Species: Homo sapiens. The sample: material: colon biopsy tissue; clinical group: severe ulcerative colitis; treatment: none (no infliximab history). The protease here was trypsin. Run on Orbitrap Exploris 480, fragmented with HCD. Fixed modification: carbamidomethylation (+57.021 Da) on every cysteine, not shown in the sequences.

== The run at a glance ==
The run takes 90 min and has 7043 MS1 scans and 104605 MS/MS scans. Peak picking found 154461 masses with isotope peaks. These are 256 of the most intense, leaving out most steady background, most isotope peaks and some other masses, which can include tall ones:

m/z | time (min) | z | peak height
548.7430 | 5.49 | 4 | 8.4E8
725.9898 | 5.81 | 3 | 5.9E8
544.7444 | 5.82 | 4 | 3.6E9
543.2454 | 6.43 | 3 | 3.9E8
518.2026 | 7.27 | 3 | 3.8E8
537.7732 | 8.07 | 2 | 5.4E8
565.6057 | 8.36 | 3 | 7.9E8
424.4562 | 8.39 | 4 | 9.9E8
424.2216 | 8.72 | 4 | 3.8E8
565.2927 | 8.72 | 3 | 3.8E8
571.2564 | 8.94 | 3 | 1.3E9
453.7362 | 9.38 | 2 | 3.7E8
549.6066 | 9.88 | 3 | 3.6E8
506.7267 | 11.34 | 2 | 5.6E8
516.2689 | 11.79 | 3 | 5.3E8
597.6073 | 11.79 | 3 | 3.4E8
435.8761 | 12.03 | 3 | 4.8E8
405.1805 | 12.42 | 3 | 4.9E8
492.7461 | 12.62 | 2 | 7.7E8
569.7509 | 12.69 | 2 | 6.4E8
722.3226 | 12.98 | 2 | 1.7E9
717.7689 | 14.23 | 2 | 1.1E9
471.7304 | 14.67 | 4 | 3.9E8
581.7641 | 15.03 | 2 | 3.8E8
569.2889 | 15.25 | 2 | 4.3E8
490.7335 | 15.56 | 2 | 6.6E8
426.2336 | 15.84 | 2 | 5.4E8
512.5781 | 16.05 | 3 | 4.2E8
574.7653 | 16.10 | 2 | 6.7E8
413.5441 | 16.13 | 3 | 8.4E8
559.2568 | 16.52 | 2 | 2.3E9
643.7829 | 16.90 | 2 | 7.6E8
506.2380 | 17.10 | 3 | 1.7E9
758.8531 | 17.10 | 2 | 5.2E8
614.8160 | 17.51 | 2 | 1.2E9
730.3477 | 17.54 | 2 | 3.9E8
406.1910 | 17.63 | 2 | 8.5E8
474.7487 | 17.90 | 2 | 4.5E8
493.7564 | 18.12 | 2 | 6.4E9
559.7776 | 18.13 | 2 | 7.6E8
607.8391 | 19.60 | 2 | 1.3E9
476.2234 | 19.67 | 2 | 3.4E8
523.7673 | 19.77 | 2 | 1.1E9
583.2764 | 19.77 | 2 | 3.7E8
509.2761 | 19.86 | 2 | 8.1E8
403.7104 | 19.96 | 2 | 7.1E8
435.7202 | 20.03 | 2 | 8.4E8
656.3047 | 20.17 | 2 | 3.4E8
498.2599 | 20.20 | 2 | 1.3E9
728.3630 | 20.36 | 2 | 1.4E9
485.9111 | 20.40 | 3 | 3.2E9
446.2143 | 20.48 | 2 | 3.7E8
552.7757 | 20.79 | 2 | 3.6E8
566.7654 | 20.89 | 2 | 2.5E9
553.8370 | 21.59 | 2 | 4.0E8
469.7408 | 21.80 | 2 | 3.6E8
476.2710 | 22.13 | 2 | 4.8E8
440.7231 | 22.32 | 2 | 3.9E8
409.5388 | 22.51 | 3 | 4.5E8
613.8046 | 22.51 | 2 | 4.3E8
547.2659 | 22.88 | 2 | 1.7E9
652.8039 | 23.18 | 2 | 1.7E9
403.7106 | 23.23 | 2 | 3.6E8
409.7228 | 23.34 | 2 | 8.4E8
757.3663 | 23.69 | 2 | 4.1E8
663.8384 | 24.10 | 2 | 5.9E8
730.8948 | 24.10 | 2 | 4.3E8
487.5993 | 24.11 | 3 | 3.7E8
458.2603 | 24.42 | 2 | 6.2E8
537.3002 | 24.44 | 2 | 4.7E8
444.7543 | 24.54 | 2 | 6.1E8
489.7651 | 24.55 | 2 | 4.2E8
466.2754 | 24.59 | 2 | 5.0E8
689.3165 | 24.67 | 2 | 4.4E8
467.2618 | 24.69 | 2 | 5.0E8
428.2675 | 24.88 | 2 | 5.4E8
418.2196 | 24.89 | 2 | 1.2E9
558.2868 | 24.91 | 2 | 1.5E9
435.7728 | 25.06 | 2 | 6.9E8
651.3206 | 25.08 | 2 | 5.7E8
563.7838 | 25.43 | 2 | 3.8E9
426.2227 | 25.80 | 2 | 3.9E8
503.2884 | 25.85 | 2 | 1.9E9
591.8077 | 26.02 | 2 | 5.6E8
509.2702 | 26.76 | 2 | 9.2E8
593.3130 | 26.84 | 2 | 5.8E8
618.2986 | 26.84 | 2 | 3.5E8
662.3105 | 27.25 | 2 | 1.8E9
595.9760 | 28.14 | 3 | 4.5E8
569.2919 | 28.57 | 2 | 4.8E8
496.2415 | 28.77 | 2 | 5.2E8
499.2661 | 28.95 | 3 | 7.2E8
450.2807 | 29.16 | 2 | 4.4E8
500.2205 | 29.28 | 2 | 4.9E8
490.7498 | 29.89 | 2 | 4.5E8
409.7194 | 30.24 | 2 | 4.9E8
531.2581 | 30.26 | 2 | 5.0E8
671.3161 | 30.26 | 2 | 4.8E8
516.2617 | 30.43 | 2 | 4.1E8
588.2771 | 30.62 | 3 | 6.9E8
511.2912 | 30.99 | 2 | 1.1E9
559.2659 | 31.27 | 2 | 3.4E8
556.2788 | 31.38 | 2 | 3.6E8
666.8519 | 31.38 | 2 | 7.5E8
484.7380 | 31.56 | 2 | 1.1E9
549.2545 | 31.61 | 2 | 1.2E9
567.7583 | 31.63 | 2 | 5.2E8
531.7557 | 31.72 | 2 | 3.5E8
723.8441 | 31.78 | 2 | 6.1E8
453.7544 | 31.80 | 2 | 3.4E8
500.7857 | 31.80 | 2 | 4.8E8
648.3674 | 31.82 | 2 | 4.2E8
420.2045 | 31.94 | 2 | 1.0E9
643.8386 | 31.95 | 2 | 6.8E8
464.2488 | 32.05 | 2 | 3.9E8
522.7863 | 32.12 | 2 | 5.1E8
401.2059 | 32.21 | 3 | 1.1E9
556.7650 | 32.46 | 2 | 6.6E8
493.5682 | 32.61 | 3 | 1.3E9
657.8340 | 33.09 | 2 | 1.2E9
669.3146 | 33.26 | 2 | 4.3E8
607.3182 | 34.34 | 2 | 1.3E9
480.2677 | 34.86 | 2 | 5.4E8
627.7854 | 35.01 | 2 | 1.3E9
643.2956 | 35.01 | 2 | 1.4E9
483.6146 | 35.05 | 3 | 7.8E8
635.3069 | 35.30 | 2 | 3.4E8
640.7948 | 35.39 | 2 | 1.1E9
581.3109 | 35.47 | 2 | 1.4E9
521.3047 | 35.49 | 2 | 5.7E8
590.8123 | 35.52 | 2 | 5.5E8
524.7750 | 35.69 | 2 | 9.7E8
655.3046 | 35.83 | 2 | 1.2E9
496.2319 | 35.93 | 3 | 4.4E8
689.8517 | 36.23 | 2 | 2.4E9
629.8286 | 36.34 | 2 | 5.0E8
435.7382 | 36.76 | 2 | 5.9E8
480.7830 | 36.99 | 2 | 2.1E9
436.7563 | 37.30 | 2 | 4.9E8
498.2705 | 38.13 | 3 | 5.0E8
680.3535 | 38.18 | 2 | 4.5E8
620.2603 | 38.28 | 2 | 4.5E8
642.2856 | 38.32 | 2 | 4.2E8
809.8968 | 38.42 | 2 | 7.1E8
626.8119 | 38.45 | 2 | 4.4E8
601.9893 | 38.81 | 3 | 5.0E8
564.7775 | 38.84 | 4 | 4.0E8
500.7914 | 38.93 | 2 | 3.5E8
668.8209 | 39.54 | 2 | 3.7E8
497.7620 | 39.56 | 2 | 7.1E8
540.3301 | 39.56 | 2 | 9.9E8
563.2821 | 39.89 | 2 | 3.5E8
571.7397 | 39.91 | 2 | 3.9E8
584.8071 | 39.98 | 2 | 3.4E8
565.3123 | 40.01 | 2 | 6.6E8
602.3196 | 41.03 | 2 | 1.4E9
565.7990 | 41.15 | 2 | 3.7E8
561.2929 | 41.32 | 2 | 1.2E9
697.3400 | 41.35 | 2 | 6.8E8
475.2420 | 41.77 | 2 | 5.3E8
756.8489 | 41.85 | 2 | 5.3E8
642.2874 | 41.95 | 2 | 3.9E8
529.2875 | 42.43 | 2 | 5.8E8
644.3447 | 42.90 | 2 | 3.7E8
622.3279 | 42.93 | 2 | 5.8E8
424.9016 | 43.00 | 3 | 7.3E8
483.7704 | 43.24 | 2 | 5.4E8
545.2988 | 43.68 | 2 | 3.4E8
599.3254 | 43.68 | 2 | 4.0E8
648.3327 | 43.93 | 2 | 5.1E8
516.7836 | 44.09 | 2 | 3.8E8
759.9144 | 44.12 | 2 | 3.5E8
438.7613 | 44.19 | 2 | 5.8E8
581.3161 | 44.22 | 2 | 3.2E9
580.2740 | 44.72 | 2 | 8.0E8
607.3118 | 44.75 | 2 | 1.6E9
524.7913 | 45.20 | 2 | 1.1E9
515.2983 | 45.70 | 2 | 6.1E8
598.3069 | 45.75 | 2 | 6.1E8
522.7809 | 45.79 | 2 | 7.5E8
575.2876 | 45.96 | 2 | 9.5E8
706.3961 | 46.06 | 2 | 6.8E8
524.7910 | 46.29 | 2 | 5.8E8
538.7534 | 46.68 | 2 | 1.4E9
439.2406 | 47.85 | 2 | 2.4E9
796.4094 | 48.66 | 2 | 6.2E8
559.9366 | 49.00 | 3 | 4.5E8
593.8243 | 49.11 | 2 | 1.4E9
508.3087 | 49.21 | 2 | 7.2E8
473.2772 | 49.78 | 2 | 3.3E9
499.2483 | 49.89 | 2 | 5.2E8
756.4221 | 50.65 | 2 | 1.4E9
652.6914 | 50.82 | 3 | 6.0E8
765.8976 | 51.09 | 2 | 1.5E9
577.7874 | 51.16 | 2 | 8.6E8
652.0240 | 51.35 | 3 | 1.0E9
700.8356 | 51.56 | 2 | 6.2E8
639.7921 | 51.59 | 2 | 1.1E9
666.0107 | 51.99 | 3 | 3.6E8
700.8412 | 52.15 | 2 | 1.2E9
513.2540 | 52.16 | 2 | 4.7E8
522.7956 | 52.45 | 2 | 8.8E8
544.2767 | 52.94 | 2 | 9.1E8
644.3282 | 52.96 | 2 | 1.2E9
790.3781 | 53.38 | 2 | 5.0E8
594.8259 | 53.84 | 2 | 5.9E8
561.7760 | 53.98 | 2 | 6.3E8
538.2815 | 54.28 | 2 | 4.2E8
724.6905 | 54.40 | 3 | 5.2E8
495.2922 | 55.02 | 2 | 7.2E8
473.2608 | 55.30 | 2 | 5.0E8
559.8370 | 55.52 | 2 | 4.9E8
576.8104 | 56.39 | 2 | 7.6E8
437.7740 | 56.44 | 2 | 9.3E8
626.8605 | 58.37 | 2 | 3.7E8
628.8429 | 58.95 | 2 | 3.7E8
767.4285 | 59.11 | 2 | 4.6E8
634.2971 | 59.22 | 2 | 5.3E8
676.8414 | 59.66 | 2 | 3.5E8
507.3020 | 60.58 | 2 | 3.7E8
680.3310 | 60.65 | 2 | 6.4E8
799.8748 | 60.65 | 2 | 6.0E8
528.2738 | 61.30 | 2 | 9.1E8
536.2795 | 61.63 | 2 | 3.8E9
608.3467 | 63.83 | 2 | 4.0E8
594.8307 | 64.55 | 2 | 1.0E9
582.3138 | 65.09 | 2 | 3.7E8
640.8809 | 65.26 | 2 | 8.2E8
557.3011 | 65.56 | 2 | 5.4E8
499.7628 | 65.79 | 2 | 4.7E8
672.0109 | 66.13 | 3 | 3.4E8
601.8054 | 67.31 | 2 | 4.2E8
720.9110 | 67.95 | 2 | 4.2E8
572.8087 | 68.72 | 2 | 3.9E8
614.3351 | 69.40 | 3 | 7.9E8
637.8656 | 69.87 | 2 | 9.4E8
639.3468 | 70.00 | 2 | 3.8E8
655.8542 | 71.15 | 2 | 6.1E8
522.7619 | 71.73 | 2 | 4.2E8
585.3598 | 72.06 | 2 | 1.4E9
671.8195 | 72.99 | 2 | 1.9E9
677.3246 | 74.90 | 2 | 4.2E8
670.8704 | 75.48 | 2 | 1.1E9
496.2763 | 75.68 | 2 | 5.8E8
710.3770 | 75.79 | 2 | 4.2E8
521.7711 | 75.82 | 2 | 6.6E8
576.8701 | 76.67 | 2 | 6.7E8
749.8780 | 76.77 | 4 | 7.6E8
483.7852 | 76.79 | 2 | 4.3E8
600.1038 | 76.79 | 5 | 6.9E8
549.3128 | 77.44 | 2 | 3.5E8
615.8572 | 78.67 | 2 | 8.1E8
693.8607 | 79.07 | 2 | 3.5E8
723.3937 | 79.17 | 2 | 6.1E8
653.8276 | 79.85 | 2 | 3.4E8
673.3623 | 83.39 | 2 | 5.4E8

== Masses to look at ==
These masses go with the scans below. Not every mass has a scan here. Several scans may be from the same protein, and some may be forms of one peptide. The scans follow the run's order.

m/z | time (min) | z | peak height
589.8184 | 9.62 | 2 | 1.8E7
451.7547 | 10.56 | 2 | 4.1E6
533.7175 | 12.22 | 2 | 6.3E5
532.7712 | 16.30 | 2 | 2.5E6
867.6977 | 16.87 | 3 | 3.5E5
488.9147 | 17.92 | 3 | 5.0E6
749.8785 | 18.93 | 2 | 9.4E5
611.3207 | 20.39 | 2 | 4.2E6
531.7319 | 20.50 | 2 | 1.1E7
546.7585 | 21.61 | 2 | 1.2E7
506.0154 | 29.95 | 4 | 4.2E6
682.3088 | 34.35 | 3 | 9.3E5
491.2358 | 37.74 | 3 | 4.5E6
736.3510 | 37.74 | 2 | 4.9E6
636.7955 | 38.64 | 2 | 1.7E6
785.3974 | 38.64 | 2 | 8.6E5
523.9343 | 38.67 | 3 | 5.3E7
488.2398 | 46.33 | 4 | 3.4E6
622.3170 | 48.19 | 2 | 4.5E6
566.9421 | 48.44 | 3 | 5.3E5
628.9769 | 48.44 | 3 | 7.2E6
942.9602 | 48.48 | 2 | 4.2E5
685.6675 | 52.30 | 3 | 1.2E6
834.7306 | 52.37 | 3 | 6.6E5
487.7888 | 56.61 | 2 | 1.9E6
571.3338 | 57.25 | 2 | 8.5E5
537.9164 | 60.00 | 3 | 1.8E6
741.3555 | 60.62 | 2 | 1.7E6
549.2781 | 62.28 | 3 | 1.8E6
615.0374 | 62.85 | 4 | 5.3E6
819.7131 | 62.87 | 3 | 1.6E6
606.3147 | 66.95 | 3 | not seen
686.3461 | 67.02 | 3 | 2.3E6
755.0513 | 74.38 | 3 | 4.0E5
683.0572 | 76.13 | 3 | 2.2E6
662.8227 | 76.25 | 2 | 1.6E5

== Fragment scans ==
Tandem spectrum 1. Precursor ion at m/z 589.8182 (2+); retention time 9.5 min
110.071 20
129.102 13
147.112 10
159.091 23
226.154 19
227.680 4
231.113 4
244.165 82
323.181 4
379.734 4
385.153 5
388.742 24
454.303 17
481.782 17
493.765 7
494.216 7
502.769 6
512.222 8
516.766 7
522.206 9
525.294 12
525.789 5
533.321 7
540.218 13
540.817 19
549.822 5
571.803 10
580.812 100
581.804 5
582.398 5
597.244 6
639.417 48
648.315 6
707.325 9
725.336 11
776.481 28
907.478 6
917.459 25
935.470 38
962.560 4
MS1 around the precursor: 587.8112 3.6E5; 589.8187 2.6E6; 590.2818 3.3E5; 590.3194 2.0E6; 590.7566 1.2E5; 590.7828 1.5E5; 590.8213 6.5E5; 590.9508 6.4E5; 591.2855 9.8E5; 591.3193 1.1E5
Peptide call: ESWHGKPLPK
How sure: very high, 99%
Identified fragments: p-H2O++ (580.812); y2 (244.165); y6 (639.417); b8 (935.470); y7 (776.481); b8-H2O (917.459); y7++ (388.742); imm(W) (159.091); imm(H) (110.071); y2-H2O (226.154); y8++ (481.782); y4 (454.303); y1-H2O (129.102); b4 (540.218); y9++ (525.294); b6 (725.336); y1 (147.112); b6-H2O (707.325); b4-H2O (522.206); a4 (512.222); b9++ (516.766); b5 (597.244); a8 (907.478); y5 (582.398); b3-H2O (385.153); y8 (962.560); internal HGK (323.181)

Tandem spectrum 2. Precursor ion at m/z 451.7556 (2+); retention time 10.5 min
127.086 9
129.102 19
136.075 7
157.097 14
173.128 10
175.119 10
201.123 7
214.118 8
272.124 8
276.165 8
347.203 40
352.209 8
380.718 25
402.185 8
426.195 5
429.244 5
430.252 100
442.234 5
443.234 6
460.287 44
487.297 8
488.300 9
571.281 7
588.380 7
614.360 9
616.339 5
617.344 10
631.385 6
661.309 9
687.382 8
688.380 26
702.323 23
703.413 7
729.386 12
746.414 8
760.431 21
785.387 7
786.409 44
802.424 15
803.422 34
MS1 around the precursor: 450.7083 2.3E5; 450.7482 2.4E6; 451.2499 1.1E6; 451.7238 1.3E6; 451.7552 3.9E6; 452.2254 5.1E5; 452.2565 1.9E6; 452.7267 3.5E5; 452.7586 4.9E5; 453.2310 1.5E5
Peptide call: VGDK(+43.01)IATR
How sure: high, 85%
Identified fragments: y4 (460.287); y7-NH3 (786.409); y3 (347.203); a2 (129.102); b2 (157.097); y6-NH3 (729.386); y1 (175.119); y5-NH3 (614.360); y6 (746.414); y2 (276.165); b3 (272.124); y5 (631.385); b4-NH3 (426.195)

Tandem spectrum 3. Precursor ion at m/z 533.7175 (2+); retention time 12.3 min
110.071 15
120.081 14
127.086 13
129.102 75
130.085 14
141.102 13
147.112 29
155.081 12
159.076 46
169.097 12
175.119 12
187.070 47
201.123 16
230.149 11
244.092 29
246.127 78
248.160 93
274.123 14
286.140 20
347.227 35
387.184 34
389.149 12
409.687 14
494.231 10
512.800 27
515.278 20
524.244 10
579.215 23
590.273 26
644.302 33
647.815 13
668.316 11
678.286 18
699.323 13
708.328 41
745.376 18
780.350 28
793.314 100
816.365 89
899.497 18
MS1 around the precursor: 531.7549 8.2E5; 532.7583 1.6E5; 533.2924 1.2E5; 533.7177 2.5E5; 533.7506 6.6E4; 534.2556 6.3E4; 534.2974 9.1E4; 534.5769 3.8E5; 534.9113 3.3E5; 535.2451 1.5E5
Peptide call: CLDVDECR
How sure: low, 50%
Competing matches: CIDVDECR - low, 45%
Identified fragments (top candidate): y6 (793.314); a2 (246.127); y4 (579.215); y5 (678.286); b2 (274.123); b3 (389.149); y1 (175.119)

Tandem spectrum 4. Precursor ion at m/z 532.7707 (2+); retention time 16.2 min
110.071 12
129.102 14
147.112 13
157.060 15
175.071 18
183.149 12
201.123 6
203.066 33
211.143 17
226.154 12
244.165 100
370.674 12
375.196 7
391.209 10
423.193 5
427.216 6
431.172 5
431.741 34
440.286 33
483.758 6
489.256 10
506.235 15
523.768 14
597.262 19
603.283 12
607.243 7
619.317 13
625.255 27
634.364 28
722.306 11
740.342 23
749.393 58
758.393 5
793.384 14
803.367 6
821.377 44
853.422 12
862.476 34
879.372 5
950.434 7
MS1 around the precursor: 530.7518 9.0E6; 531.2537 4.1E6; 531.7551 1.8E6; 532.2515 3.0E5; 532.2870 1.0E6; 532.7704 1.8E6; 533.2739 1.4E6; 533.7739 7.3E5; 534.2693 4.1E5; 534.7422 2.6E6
Peptide call: SDLDGHPVPK
How sure: very high, 99%
Identified fragments: y2 (244.165); y7 (749.393); b8 (821.377); y8 (862.476); y8++ (431.741); b2 (203.066); y4 (440.286); y6 (634.364); b6 (625.255); a6 (597.262); a2 (175.071); p-H2O++ (523.768); y1-H2O (129.102); a8 (793.384); y1 (147.112); y2-H2O (226.154); imm(H) (110.071); b7 (722.306); y9++ (489.256); internal GHPV (391.209); b6-H2O (607.243); y7++ (375.196); b8-H2O (803.367); b4 (431.172)

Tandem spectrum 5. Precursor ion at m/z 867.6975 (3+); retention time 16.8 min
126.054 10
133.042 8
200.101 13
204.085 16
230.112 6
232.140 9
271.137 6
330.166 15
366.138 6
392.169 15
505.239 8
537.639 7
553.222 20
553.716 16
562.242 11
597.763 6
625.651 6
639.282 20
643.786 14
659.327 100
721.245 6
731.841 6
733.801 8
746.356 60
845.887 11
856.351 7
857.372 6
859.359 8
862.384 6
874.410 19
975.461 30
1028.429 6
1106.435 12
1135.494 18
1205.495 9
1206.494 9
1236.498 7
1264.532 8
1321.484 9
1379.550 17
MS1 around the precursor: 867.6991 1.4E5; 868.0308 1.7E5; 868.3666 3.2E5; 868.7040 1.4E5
Peptide call: QAAPHGASCQDVDECTQSPGLCGR
How sure: very high, 99%
Identified fragments: y6 (659.327); y7 (746.356); y9 (975.461); b11-H2O++ (553.222); y8 (874.410); y10 (1135.494); y12 (1379.550); b11-NH3++ (553.716); y3 (392.169); y6++ (330.166); b2 (200.101); b11-NH3 (1106.435); b12-NH3 isotope (1206.494); y2 (232.140); b12-NH3 (1205.495); imm(C(cam)) (133.042); y11 (1264.532); b14++ (733.801); b5 (505.239); b3 (271.137); y8-NH3 (857.372); internal TQ (230.112)

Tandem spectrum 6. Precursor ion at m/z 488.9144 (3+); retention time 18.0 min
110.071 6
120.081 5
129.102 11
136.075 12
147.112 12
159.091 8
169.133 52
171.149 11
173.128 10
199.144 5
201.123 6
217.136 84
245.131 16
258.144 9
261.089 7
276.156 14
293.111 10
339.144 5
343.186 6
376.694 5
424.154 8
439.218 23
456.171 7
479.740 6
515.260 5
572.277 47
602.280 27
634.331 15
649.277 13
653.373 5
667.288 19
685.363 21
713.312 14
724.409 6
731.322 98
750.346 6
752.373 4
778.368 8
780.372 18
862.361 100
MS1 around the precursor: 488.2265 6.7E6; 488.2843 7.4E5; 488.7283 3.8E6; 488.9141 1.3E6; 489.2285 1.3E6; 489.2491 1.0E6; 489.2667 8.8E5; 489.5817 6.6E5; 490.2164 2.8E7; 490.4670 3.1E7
Peptide call: ANHWSAIIGGSHSK
How sure: high, 90%
Identified fragments: y6 (572.277); y7 (685.363); b6 (667.288); b7 (780.372); b6-H2O (649.277); y1 (147.112); y1-H2O (129.102); imm(W) (159.091); y7++ (343.186); imm(H) (110.071); y5 (515.260)
Likely also present: IMEYYEK, 2+, precursor 488.23. Ions: b2 (245.131); y2 (276.156); y3 (439.218); y4 (602.280); y5 (731.322); y6 (862.361)

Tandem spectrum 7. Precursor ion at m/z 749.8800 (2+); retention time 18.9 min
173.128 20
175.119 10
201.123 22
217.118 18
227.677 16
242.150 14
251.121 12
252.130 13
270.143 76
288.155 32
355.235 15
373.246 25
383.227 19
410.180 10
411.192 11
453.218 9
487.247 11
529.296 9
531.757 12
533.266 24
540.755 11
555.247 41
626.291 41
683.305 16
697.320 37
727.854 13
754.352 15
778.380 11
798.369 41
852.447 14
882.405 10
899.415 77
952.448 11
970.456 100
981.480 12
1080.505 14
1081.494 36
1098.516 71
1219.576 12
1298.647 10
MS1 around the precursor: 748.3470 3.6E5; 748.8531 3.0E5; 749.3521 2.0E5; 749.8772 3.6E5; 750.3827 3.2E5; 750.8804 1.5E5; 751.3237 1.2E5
Peptide call: ISSIQATTAAGSGHPT
How sure: very high, 99%
Identified fragments: y11 (970.456); y10 (899.415); b3-H2O (270.143); y12 (1098.516); y7 (626.291); y9 (798.369); y6 (555.247); y8 (697.320); y12-NH3 (1081.494); b3 (288.155); b2 (201.123); a2 (173.128); b4-H2O (383.227); y2 (217.118); internal IQ (242.150); y12-H2O (1080.505); y11-H2O (952.448); y4 (411.192); y12-H2O++ (540.755); y14 (1298.647); b5 (529.296)

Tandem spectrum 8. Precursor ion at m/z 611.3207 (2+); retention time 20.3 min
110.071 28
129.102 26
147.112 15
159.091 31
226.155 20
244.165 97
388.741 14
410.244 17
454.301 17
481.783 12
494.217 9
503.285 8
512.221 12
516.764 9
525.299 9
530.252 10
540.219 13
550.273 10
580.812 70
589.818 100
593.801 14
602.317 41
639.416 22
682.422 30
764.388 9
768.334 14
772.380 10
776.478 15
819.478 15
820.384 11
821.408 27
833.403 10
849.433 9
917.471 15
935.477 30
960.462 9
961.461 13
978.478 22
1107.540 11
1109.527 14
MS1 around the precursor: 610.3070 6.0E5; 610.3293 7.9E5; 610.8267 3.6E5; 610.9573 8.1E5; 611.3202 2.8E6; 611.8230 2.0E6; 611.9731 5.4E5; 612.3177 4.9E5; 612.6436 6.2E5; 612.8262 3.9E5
Compared with scan 1, this peptide measures about 43.00 Da heavier. The peaks in common include that scan's b4, y1, y2 and y4. Shifted by that mass, divided by the ion's charge: scan 1's b6 to 768.334, b8 to 978.478, y6 to 682.422, y7 to 819.478, y7++ to 410.244.
Peptide call: ESWHGK(+43.01)PLPK
How sure: moderate, 80%
Competing matches: (+43.01)-ESWHGKPLPK - very low, 5%
Identified fragments (top candidate): y2 (244.165); p-H2O++ (602.317); imm(W) (159.091); y6 (682.422); imm(H) (110.071); y1-H2O (129.102); b8 (978.478); y2-H2O (226.155); y7++ (410.244); y4 (454.301); y7 (819.478); y1 (147.112); b6 (768.334); b4 (540.219); a4 (512.221); b8-H2O (960.462); y8++ (503.285)

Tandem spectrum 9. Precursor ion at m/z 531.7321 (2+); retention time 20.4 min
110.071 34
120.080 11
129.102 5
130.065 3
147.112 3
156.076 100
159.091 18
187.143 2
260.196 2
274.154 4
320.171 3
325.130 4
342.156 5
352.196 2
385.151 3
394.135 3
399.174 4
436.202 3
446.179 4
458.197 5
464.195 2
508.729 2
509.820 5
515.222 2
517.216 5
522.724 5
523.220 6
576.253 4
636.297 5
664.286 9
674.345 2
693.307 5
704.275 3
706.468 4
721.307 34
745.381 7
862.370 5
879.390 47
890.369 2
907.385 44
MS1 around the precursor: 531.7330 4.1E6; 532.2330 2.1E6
Peptide call: RCEAFGWH
How sure: very high, 98%
Identified fragments: y1 (156.076); a7 (879.390); b7 (907.385); imm(H) (110.071); b6 (721.307); imm(W) (159.091); imm(F) (120.080); b5 (664.286); p-NH3++ (523.220); p-H2O++ (522.724); y2 (342.156); b4 (517.216); a6 (693.307); y3 (399.174); b3 (446.179); b6-NH3 (704.275)

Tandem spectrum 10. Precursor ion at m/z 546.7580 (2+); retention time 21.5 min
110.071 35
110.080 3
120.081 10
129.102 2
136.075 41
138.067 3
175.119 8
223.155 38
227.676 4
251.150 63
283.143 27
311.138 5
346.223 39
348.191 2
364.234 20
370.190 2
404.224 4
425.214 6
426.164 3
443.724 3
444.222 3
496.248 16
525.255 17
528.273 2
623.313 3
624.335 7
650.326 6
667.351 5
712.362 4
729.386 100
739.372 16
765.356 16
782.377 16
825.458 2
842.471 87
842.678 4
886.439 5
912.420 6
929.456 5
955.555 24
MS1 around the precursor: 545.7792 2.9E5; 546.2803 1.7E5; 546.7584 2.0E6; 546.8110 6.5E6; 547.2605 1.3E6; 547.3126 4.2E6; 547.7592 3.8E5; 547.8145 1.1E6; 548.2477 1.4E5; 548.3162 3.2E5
Peptide call: YFDK(+43.01)ASYR
How sure: high, 90%
Identified fragments: imm(Y) (136.075); a2 (283.143); y6 (782.377); y6-NH3 (765.356); y4 (496.248); imm(F) (120.081); y1 (175.119); y7-NH3 (912.420); y3 (425.214); y5-NH3 (650.326); b2 (311.138); y7 (929.456); y5 (667.351); b3 (426.164)

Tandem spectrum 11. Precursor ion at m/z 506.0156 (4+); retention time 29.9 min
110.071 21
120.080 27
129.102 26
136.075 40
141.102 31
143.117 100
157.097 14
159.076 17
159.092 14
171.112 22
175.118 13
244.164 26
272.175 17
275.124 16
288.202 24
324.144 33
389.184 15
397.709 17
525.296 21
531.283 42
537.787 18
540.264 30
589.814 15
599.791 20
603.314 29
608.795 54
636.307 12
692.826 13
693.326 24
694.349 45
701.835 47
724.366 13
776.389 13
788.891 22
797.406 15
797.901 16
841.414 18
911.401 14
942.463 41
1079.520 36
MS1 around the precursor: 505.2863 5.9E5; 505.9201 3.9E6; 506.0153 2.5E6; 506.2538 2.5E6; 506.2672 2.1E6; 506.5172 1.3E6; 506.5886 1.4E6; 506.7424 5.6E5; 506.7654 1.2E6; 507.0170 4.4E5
Peptide call: GITGVEDK(+43.01)ESWHGKPLPK
How sure: low, 40%
Identified fragments: a2 (143.117); y2 (244.164); y1-H2O (129.102); y13-NH3++ (788.891); b2 (171.112); imm(H) (110.071); y9++ (525.296); y13++ isotope (797.901); y13++ (797.406); y10++ (589.814); imm(W) (159.092); y12-NH3++ (724.366)

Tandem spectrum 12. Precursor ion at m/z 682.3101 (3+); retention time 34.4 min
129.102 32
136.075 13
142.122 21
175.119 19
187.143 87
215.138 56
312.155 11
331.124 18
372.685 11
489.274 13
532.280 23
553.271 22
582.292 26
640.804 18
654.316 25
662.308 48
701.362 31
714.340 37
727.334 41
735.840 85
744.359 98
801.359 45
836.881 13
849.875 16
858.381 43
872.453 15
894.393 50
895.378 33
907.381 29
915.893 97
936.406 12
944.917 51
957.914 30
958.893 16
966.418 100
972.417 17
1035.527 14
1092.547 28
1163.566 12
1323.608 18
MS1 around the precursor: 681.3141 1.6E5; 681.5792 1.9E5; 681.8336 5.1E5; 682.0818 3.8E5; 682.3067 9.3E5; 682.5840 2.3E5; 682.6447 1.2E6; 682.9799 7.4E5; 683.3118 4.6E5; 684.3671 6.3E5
Peptide call: ITDNMFCAGYKPDEGK(+43.01)R
How sure: moderate, 65%
Identified fragments: y16++ (966.418); y6 (744.359); y15++ (915.893); a2 (187.143); y12++ (735.840); b2 (215.138); y11++ (662.308); y13++ (801.359); y14++ (858.381); y6-NH3 (727.334); y16-NH3++ (957.914); y15-NH3++ (907.381); y9 (1092.547); y10++ (582.292); y4 (532.280); y1 (175.119); internal TDN (331.124); y11 (1323.608); y14-NH3++ (849.875); y7 (872.453); y8 (1035.527); imm(Y) (136.075); y10 (1163.566); y6++ (372.685); b3-H2O (312.155)

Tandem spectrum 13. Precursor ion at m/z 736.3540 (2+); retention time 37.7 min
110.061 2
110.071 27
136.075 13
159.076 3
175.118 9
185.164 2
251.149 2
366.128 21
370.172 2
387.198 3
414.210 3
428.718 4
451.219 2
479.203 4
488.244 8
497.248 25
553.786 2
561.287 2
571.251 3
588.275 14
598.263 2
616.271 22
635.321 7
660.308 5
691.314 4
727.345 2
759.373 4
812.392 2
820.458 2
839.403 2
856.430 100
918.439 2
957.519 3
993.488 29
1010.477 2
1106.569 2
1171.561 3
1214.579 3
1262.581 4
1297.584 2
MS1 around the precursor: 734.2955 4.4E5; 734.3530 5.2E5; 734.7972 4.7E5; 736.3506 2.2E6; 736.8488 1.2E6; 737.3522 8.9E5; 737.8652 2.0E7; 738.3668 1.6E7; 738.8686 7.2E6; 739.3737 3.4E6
Peptide call: SDYIHPVCLPDR
How sure: very high, 99%
Identified fragments: y7 (856.430); y8 (993.488); imm(H) (110.071); y8++ (497.248); b5 (616.271); b3 (366.128); a5 (588.275); imm(Y) (136.075); y1 (175.118); y8-H2O++ (488.244); y10++ (635.321); y5 (660.308); y6 (759.373); y7++ (428.718); internal YIH (414.210); y3 (387.198); y9 (1106.569); b11 (1297.584); p-H2O++ (727.345); internal IH (251.149); y9++ (553.786); y7-NH3 (839.403); y3-NH3 (370.172); b5-H2O (598.263); b7 (812.392)

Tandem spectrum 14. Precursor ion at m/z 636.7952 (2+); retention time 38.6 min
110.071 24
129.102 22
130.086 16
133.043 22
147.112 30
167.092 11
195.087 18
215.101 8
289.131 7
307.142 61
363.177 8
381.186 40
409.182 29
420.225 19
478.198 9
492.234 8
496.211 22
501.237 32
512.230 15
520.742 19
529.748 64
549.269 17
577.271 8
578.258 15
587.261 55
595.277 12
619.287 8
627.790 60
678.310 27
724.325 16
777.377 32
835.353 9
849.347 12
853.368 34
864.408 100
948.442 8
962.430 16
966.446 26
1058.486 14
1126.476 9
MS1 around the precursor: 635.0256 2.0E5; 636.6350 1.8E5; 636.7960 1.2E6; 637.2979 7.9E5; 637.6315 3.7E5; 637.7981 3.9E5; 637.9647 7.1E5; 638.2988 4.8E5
Peptide call: VDGHSVEELCK
How sure: very high, 99%
Identified fragments: y7 (864.408); y9++ (529.748); y2 (307.142); p-H2O++ (627.790); y10++ (587.261); a4 (381.186); b8 (853.368); y6 (777.377); y8++ (501.237); y1 (147.112); b4 (409.182); y5 (678.310); b9 (966.446); imm(H) (110.071); imm(C(cam)) (133.043); y1-H2O (129.102); b5 (496.211); y9-H2O++ (520.742); y3 (420.225); internal GH (195.087); y4 (549.269); b7 (724.325); y1-NH3 (130.086); y10-H2O++ (578.258); y9 (1058.486); b6 (595.277); internal GH-CO (167.092); b10 (1126.476); b5-H2O (478.198); b8-H2O (835.353); b2 (215.101); b6-H2O (577.271); y8-H2O++ (492.234); b9-H2O (948.442); y2-H2O (289.131)

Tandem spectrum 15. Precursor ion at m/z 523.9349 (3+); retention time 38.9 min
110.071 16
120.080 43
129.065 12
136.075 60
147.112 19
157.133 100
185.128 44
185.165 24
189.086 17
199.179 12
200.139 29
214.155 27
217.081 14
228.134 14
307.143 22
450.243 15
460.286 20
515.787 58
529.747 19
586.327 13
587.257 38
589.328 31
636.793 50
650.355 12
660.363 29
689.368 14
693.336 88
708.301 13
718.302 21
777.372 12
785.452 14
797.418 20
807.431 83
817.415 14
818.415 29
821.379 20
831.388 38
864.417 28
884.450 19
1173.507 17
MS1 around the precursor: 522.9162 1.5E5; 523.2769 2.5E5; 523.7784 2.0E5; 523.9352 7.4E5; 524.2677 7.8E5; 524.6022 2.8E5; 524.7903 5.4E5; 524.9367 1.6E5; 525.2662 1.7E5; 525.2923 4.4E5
Relative to scan 14, this peptide measures about 297.21 Da heavier. The peaks in common include scan 14's y1, y2, y6, y7, y9++ and y10++.
Peptide call: AIIVDGHSVEELCK
How sure: very high, 99%
Identified fragments: a2 (157.133); y12++ (693.336); y11++ (636.793); b2 (185.128); y10++ (587.257); y7 (864.417); y2 (307.143); y9++ (529.747); y1 (147.112); y10 (1173.507); imm(H) (110.071); y6 (777.372)

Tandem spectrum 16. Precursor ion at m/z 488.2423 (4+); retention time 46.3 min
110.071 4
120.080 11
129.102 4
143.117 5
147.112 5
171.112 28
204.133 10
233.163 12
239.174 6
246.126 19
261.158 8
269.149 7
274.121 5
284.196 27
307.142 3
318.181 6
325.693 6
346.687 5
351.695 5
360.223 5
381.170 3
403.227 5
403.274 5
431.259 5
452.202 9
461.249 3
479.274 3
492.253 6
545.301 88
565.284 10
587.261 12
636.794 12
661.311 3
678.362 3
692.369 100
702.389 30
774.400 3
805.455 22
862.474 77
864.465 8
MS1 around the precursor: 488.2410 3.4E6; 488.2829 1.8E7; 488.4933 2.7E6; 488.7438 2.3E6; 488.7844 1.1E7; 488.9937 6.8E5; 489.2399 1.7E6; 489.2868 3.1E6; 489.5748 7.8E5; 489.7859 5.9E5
Relative to scan 15, this peptide measures about 380.16 Da heavier. Recurring here: scan 15's y1, y2, y10++ and y11++. Shifted by that mass: scan 15's b2 to 565.284 (b5 here).
Peptide call: GWHAIIVDGHSVEELCK
How sure: high, 90%
Identified fragments: y11++ (636.794); y10++ (587.261); b5 (565.284); b4 (452.202); y1 (147.112); imm(H) (110.071); y1-H2O (129.102); y2 (307.142)

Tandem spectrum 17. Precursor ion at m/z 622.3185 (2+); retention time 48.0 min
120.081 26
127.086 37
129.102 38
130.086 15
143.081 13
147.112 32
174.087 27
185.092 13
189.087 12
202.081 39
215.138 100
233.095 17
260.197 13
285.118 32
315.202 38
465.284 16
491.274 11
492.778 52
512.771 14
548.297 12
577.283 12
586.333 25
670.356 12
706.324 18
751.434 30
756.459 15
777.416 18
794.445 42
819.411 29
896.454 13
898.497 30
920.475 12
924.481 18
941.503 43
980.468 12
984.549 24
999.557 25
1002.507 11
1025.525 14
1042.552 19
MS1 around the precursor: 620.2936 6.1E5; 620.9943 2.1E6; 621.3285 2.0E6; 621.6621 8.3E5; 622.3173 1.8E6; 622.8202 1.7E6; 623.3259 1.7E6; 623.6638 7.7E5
Peptide call: NSTFSEIFK(+43.01)K
How sure: high, 85%
Identified fragments: y7 (941.503); y6 (794.445); b2 (202.081); y1-H2O (129.102); b3-H2O (285.118); y1 (147.112); a2 (174.087); imm(F) (120.081); y8 (1042.552); y6-NH3 (777.416); y7-NH3 (924.481); y3 (465.284); y1-NH3 (130.086); y8-H2O++ (512.771); y8-NH3 (1025.525)

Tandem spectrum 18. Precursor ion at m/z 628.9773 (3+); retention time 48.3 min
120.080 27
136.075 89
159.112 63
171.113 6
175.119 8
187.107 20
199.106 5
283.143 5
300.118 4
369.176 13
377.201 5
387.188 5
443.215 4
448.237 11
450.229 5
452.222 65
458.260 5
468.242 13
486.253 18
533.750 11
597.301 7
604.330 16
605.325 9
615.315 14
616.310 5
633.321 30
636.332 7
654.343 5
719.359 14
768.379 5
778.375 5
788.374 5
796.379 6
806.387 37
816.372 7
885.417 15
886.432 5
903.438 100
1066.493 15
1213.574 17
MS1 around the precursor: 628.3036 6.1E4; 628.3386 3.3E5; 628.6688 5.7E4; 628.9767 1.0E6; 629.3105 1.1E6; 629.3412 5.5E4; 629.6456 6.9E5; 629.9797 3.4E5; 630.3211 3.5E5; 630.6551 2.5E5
Peptide call: SVPTSTVFYPSDGVATEK
How sure: very high, 98%
Identified fragments: y9 (903.438); imm(Y) (136.075); y9++ (452.222); a2 (159.112); y8 (806.387); internal PTSTVF (633.321); imm(F) (120.080); b2 (187.107); internal PTSTV (486.253); y11 (1213.574); y6 (604.330); y10 (1066.493); y9-H2O (885.417); y7 (719.359); y4 (448.237); y10++ (533.750); internal VA (171.113); internal PT (199.106); y8-H2O (788.374); b7-H2O (654.343); y3 (377.201); internal PTST (387.188); y9-H2O++ (443.215); internal PSD (300.118)

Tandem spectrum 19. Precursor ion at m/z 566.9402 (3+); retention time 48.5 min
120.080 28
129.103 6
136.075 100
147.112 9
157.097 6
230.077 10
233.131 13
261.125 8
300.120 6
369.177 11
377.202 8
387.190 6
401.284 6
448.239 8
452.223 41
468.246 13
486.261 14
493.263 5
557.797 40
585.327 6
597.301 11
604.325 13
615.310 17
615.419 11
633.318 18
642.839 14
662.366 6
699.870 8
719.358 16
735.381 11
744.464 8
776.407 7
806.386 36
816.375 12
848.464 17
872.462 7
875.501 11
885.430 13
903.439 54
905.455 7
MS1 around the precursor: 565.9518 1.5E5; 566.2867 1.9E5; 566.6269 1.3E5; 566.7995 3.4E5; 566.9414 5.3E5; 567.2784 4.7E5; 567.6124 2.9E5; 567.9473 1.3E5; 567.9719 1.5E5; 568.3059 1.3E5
Against scan 18, this peptide measures about 186.11 Da lighter. The two peak together, so the shorter may have broken off the longer in the ion source. Recurring here: scan 18's y3, y4, y6, y7, y8, y9 and y9++.
Peptide call: PTSTVFYPSDGVATEK
How sure: high, 90%
Identified fragments: imm(Y) (136.075); y9 (903.439); y9++ (452.223); y8 (806.386); imm(F) (120.080); b6 (633.318); b6-H2O (615.310); y7 (719.358); b5-H2O (468.246); y9-H2O (885.430); y6 (604.325); b4-H2O (369.177); y1 (147.112); y4 (448.239); y3 (377.202); y1-H2O (129.103); internal GV (157.097); internal PSD (300.120); b4 (387.190)

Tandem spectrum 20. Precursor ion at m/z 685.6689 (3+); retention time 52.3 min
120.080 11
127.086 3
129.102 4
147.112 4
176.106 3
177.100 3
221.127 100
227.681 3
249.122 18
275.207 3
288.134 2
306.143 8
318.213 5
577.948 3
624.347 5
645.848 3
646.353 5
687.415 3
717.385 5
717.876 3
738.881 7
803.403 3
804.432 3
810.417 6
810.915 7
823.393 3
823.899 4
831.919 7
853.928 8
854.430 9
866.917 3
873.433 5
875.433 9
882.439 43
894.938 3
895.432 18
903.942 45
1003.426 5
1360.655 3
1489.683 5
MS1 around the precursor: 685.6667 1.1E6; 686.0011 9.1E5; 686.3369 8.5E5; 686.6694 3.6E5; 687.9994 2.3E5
Peptide call: TFGSGEADCGLRPLFEK(+43.01)K
How sure: very low, 30%
Identified fragments: a2 (221.127); y16++ (903.942); b2 (249.122); y16-NH3++ (895.432); imm(F) (120.080); y15++ (875.433); b3 (306.143); y12++ (738.881); y14++ (831.919); y2 (318.213); y10++ isotope (646.353); y1 (147.112); y1-H2O (129.102); y14-NH3++ isotope (823.899); y10++ (645.848); y15-NH3++ (866.917); y14-NH3++ (823.393); y13++ (803.403); y16-H2O++ (894.938); b3-H2O (288.134)

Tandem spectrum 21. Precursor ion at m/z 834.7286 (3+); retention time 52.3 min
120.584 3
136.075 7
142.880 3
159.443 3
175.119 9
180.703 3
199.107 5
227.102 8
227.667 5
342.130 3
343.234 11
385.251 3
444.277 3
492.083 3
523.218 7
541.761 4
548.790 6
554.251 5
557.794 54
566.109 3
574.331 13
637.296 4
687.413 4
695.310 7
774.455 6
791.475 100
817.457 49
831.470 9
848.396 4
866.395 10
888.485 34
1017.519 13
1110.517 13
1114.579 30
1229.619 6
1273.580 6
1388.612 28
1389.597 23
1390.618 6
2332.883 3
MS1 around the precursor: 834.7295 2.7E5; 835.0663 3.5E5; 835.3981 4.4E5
Peptide call: TSLDHPQSPFYDPEGGSITQVAR
How sure: very high, 99%
Identified fragments: y11++ (557.794); y9 (888.485); y11 (1114.579); b12 (1388.612); b10 (1110.517); y5 (574.331); y10 (1017.519); b8 (866.395); y8 (831.470); y1 (175.119); internal PE (227.102); internal PFYD (523.218); imm(Y) (136.075); y11-H2O++ (548.790); b11 (1273.580); y7 (774.455); y12 (1229.619); b5 (554.251); internal PE-CO (199.107); b8-H2O (848.396); b11++ (637.296); y6 (687.413); internal DPE (342.130)

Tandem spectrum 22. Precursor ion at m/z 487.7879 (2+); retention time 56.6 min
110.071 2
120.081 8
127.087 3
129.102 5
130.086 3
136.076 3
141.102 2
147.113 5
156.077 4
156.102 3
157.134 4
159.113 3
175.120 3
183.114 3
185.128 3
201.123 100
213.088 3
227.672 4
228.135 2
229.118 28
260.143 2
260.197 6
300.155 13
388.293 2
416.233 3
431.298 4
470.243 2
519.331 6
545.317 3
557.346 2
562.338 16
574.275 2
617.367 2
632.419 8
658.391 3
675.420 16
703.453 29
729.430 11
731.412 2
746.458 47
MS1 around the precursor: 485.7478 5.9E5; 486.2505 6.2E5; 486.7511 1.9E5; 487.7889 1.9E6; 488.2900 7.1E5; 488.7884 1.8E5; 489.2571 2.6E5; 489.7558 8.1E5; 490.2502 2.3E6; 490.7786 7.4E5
Peptide call: DIALMK(+43.01)LK
How sure: high, 90%
Identified fragments: a2 (201.123); y6 (746.458); b2 (229.118); y4 (562.338); y5 (675.420); b3 (300.155); y6-NH3 (729.430); y2 (260.197); y1 (147.113); y1-H2O (129.102); internal IA-CO (157.134); y3 (431.298); y4-NH3 (545.317); internal LMK(+43.01) (416.233); internal IA (185.128); y1-NH3 (130.086); y5-NH3 (658.391)

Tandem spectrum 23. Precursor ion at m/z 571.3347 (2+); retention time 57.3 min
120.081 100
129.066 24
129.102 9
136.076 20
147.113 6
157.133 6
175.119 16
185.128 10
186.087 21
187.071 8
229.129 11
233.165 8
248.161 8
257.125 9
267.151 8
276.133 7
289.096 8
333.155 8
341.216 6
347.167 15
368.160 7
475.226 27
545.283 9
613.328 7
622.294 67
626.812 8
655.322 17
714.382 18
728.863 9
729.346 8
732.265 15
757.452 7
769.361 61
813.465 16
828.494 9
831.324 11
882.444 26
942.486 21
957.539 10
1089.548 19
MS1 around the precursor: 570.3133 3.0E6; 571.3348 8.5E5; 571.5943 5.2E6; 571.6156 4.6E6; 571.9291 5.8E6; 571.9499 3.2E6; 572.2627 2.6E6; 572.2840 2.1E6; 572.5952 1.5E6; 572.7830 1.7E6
Peptide call: LAEAELLNLR
How sure: moderate, 75%
Identified fragments: y1 (175.119); y8 (957.539); b2 (185.128); y7 (828.494); y6 (757.452); a2 (157.133)

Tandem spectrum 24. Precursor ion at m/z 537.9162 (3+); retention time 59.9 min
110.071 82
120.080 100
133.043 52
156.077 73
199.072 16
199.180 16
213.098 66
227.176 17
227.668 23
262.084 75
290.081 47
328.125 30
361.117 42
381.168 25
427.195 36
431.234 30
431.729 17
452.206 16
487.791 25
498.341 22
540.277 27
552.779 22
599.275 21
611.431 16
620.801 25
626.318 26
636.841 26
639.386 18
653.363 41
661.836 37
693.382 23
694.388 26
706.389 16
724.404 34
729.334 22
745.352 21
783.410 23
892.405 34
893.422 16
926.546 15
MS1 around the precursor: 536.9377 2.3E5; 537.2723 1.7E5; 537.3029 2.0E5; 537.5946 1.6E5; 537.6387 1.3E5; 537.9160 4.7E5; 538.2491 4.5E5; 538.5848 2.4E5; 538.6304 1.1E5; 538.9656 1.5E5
Peptide call: CEAFGWHAIIVDGH
How sure: very high, 99%
Identified fragments: imm(F) (120.080); imm(H) (110.071); a2 (262.084); y1 (156.077); y2 (213.098); a1 (133.043); b2 (290.081); b3 (361.117); y6 (653.363); y12++ (661.836); y4 (427.195); y7 (724.404); y3 (328.125); y8++ (431.234); y5 (540.277); y11++ (626.318); internal GWH (381.168); y10++ (552.779); internal II (227.176); internal II-CO (199.180); internal GWHA (452.206); y7-H2O (706.389)

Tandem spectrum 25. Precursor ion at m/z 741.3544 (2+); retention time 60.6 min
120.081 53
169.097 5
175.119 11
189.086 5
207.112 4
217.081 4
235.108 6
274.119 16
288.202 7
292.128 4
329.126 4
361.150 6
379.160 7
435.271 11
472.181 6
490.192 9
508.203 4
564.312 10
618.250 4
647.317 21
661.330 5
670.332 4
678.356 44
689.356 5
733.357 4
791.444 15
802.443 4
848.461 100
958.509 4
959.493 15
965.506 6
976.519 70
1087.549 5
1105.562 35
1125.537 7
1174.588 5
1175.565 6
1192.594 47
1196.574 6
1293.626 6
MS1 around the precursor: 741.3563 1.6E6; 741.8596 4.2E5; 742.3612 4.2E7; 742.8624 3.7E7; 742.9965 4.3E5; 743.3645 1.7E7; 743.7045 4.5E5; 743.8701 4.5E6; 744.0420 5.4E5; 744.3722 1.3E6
Peptide call: STPACYLWELNK
How sure: high, 90%
Identified fragments: y10++ (647.317); y8 (1125.537); y10 (1293.626); y9 (1196.574); y7 (965.506); y5 (689.356); b2 (189.086); y6 (802.443)

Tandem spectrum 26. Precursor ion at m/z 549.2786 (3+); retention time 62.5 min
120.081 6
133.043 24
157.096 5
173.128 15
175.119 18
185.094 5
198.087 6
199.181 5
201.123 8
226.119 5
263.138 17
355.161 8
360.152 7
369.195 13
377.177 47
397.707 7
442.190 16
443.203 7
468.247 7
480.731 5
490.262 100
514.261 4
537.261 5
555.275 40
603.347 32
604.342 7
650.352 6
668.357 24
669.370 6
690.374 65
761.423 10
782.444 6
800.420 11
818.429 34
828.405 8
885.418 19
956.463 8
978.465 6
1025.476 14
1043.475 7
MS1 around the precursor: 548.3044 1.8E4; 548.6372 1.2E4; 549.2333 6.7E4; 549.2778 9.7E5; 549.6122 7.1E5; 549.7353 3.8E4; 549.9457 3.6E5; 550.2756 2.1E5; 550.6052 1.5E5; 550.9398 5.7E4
Peptide call: SPQELLCGASLISDR
How sure: very high, 98%
Identified fragments: y4 (490.262); y6 (690.374); y3 (377.177); b5 (555.275); y8 (818.429); y5 (603.347); imm(C(cam)) (133.043); b6 (668.357); b8 (885.418); y1 (175.119); b4 (442.190); internal SL-CO (173.128); b10-H2O (1025.476); y8-H2O (800.420); y7 (761.423); b9 (956.463); internal SL (201.123); b7 (828.405); internal PQE (355.161); internal PQEL (468.247); y3-NH3 (360.152); b10 (1043.475); y9 (978.465); b6-H2O (650.352); b5-H2O (537.261); internal PQ (226.119); b2 (185.094); a2 (157.096); y9-H2O++ (480.731)

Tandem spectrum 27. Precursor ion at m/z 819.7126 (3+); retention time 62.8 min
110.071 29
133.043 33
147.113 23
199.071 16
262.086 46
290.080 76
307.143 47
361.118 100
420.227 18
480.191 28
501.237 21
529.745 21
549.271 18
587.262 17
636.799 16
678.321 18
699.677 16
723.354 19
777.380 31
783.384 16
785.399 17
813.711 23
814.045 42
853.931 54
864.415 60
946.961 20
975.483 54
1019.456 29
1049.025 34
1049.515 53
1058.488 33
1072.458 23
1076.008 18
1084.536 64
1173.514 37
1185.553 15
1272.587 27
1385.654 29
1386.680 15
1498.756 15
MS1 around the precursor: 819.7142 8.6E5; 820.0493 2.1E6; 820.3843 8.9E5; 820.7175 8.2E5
Against scan 16, the neutral mass is about 507.18 Da heavier. Recurring here: that scan's y1, y2, y10++ and y11++. Moved by the same mass: that scan's b5 to 1072.458 (b9 here).
Peptide call: CEAFGWHAIIVDGHSVEELCK
How sure: very high, 99%
Identified fragments: b3 (361.118); b2 (290.080); y19++ (1084.536); y7 (864.415); y17++ (975.483); y15++ (853.931); y2 (307.143); a2 (262.086); p-NH3+++ (814.045); y10 (1173.514); y18++ (1049.025); a1 (133.043); y9 (1058.488); y6 (777.380); b18++ (1019.456); y12 (1385.654); imm(H) (110.071); b8++ (480.191); y11 (1272.587); b9 (1072.458); p-H2O+++ (813.711); y1 (147.113); y9++ (529.745); y8++ (501.237); y16++ (946.961); y19+++ (723.354); b19++ (1076.008); y5 (678.321); y4 (549.271); y3 (420.227); y14++ (785.399); y10++ (587.262); y18+++ (699.677); y11++ (636.799); y13 (1498.756); b10 (1185.553)

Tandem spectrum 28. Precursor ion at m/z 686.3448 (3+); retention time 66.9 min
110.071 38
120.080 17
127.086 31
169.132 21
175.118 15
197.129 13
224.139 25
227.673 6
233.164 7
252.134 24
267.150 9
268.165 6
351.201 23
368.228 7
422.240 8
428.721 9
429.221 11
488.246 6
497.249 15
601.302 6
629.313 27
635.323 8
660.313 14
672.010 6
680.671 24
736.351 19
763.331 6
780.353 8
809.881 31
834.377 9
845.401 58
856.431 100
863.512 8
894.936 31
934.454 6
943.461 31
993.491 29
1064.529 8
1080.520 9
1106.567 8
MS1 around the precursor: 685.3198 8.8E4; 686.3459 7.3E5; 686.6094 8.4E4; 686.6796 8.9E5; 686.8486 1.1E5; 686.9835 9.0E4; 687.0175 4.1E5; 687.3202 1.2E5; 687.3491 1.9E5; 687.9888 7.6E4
Against scan 13, the neutral mass is about 585.32 Da heavier. Shared peaks include that scan's y1, y5, y7, y7++, y8, y8++, y9 and y10++.
Peptide call: K(+43.01)PVAFSDYIHPVCLPDR
How sure: moderate, 80%
Competing matches: (+43.01)-KPVAFSDYIHPVCLPDR - very low, 5%
Identified fragments (top candidate): y7 (856.431); y14++ (845.401); imm(H) (110.071); y15++ (894.936); y13++ (809.881); y16++ (943.461); y8 (993.491); y16+++ (629.313); b2-NH3 (252.134); p-NH3+++ (680.671); b3-NH3 (351.201); internal PV-CO (169.132); y12++ (736.351); imm(F) (120.080); y8++ (497.249); y1 (175.118); y5 (660.313); internal PV (197.129); y7++ (428.721); b9 (1064.529); y9 (1106.567); b4-NH3 (422.240); y10++ (635.323); b3 (368.228); b10++ (601.302); y16-H2O++ (934.454); y8-H2O++ (488.246); internal PVA (268.165)

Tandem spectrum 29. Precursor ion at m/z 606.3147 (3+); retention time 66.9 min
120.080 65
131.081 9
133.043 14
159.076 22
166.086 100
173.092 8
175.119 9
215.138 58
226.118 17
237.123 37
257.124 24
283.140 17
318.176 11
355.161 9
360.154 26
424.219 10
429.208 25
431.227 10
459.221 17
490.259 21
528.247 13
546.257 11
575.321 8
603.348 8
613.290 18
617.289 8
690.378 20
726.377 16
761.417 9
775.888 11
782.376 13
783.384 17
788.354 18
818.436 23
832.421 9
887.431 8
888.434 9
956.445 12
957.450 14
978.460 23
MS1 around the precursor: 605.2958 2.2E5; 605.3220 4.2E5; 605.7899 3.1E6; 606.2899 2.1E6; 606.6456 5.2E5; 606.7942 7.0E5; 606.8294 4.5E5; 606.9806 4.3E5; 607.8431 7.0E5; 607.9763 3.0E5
Relative to scan 26, this peptide measures about 171.11 Da heavier. Recurring here: scan 26's y1, y4, y5, y6, y7, y8 and y9. Shifted by that mass: that scan's b4 to 613.290 (b5 here), b5 to 726.377 (b6 here).
Peptide call: K(+43.01)SPQELLCGASLISDR
How sure: high, 85%
Identified fragments: y4-NH3++ (237.123); y3-NH3 (360.154); y8 (818.436); y9 (978.460); y4 (490.259); y6 (690.378); b5 (613.290); b6 (726.377); imm(C(cam)) (133.043); internal PQE (355.161); y7 (761.417); y1 (175.119); y5 (603.348)

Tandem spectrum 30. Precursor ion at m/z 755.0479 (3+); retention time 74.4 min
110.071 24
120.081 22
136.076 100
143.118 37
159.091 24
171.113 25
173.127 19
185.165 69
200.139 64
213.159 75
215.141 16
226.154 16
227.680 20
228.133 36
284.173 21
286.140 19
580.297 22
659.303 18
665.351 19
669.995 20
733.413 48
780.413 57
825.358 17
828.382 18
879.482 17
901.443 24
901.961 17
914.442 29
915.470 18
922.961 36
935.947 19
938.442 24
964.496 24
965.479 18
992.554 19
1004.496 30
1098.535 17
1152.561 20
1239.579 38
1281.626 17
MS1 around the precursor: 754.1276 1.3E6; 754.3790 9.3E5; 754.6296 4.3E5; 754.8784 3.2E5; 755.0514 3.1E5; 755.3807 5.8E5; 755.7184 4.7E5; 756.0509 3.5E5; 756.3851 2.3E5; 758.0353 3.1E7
Peptide call: none found

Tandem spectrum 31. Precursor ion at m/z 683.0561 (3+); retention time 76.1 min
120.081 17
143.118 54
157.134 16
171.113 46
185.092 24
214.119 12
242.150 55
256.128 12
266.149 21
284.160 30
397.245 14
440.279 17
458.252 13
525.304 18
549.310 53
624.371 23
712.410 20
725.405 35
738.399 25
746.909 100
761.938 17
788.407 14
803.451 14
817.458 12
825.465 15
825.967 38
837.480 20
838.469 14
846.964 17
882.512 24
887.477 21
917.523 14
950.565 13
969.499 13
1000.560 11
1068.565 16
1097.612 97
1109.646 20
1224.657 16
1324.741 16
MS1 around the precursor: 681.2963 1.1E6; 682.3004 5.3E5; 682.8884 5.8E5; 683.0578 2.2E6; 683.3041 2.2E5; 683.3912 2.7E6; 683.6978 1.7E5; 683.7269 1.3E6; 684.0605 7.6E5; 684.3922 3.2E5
Peptide call: PSVLQVVNLPIVERPVCK
How sure: high, 85%
Identified fragments: y9 (1097.612); internal LQ (242.150); y9++ (549.310); y14++ (825.967); b3 (284.160); y15++ (882.512); b2 (185.092); b6 (624.371); y7 (887.477); b3-H2O (266.149); b8 (837.480); y12++ (712.410); b5 (525.304); y13++ (761.938); y11 (1324.741); y6 (788.407); b4 (397.245); b9 (950.565); y14-NH3++ (817.458); internal VN (214.119); y8 (1000.560)

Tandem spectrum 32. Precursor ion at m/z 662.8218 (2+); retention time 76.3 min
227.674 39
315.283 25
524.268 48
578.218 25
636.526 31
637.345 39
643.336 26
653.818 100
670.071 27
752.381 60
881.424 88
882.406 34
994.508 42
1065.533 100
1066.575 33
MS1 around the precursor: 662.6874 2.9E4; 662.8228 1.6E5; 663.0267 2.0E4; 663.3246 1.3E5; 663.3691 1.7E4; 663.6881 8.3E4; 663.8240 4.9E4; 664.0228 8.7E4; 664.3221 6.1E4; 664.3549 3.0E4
Peptide call: QMALEDLAMFR
How sure: high, 90%
Competing matches: QMALEDIAMFR - very low, 10%
Identified fragments (top candidate): p-H2O++ (653.818); y7 (881.424); y6 (752.381); y4 (524.268); y8 (994.508)

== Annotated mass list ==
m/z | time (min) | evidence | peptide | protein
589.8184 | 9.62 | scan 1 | ESWHGKPLPK | TKT
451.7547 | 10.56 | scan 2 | VGDK(+43.01)IATR | TKT (or a close relative)
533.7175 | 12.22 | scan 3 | CLDVDECR (I or L uncertain) | LTBP4
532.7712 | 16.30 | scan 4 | SDLDGHPVPK | TKT
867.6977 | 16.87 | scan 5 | QAAPHGASCQDVDECTQSPGLCGR | LTBP4
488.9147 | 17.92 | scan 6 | ANHWSAIIGGSHSK | SPON1
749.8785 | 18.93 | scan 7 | ISSIQATTAAGSGHPT | TKT
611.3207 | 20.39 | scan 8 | ESWHGK(+43.01)PLPK (site uncertain) | TKT
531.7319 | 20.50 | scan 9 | RCEAFGWH | TKT
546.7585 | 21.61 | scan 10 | YFDK(+43.01)ASYR | TKT
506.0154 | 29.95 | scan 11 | GITGVEDK(+43.01)ESWHGKPLPK (only a guess) | TKT, if the peptide is right
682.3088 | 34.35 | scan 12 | ITDNMFCAGYKPDEGK(+43.01)R (uncertain) | F2, if the peptide is right
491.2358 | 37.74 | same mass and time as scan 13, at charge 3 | SDYIHPVCLPDR | F2
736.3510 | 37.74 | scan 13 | SDYIHPVCLPDR | F2
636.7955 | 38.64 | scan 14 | VDGHSVEELCK | TKT
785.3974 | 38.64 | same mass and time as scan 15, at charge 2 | AIIVDGHSVEELCK | TKT
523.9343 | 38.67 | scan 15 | AIIVDGHSVEELCK | TKT
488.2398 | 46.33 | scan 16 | GWHAIIVDGHSVEELCK | TKT
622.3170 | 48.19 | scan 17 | NSTFSEIFK(+43.01)K | TKT
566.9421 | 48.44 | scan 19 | PTSTVFYPSDGVATEK | TKT
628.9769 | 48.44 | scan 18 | SVPTSTVFYPSDGVATEK | TKT
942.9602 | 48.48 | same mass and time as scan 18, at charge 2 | SVPTSTVFYPSDGVATEK | TKT
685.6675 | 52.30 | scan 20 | TFGSGEADCGLRPLFEK(+43.01)K (only a guess) | F2, if the peptide is right
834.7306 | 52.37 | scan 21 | TSLDHPQSPFYDPEGGSITQVAR | SPON1
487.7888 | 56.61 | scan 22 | DIALMK(+43.01)LK | F2
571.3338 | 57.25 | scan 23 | LAEAELLNLR (uncertain) | TKT, if the peptide is right
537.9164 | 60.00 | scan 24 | CEAFGWHAIIVDGH | TKT
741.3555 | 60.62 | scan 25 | STPACYLWELNK | MAN2B1
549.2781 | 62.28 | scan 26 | SPQELLCGASLISDR | F2
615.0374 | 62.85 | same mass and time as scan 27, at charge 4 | CEAFGWHAIIVDGHSVEELCK | TKT
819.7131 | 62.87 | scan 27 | CEAFGWHAIIVDGHSVEELCK | TKT
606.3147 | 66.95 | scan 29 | K(+43.01)SPQELLCGASLISDR | F2
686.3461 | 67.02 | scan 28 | K(+43.01)PVAFSDYIHPVCLPDR (site uncertain) | F2
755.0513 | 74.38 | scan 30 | unknown | -
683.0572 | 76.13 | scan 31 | PSVLQVVNLPIVERPVCK | F2
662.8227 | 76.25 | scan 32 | QMALEDLAMFR | TKT (or a close relative)

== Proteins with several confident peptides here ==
- Scans 1, 2, 4, 7, 8, 9, 10, 14, 15, 16, 17, 18, 19, 24, 27 and 32: 15 peptides of Transketolase (TKT, P29401). These scans cover residues 24-39, 105-114, 141-148, 205-226, 255-264, 311-318, 344-353 and 428-456 of its 623 residues. 2 of the peptides could also come from a close relative. Scans 11 and 23 may belong here too.
- Scans 3 and 5: 2 peptides of Latent-transforming growth factor beta-binding protein 4 (LTBP4, Q8N2S1). These scans cover residues 585-592 and 661-684 of its 1624 residues.
- Scans 6 and 21: 2 peptides of Spondin-1 (SPON1, Q9HCB6). These scans cover residues 228-241 and 380-402 of its 807 residues.
- Scans 13, 22, 26, 28, 29 and 31: 6 peptides of Prothrombin (F2, P00734). These scans cover residues 384-399, 462-486 and 520-537 of its 622 residues. Scans 12 and 20 may belong here too.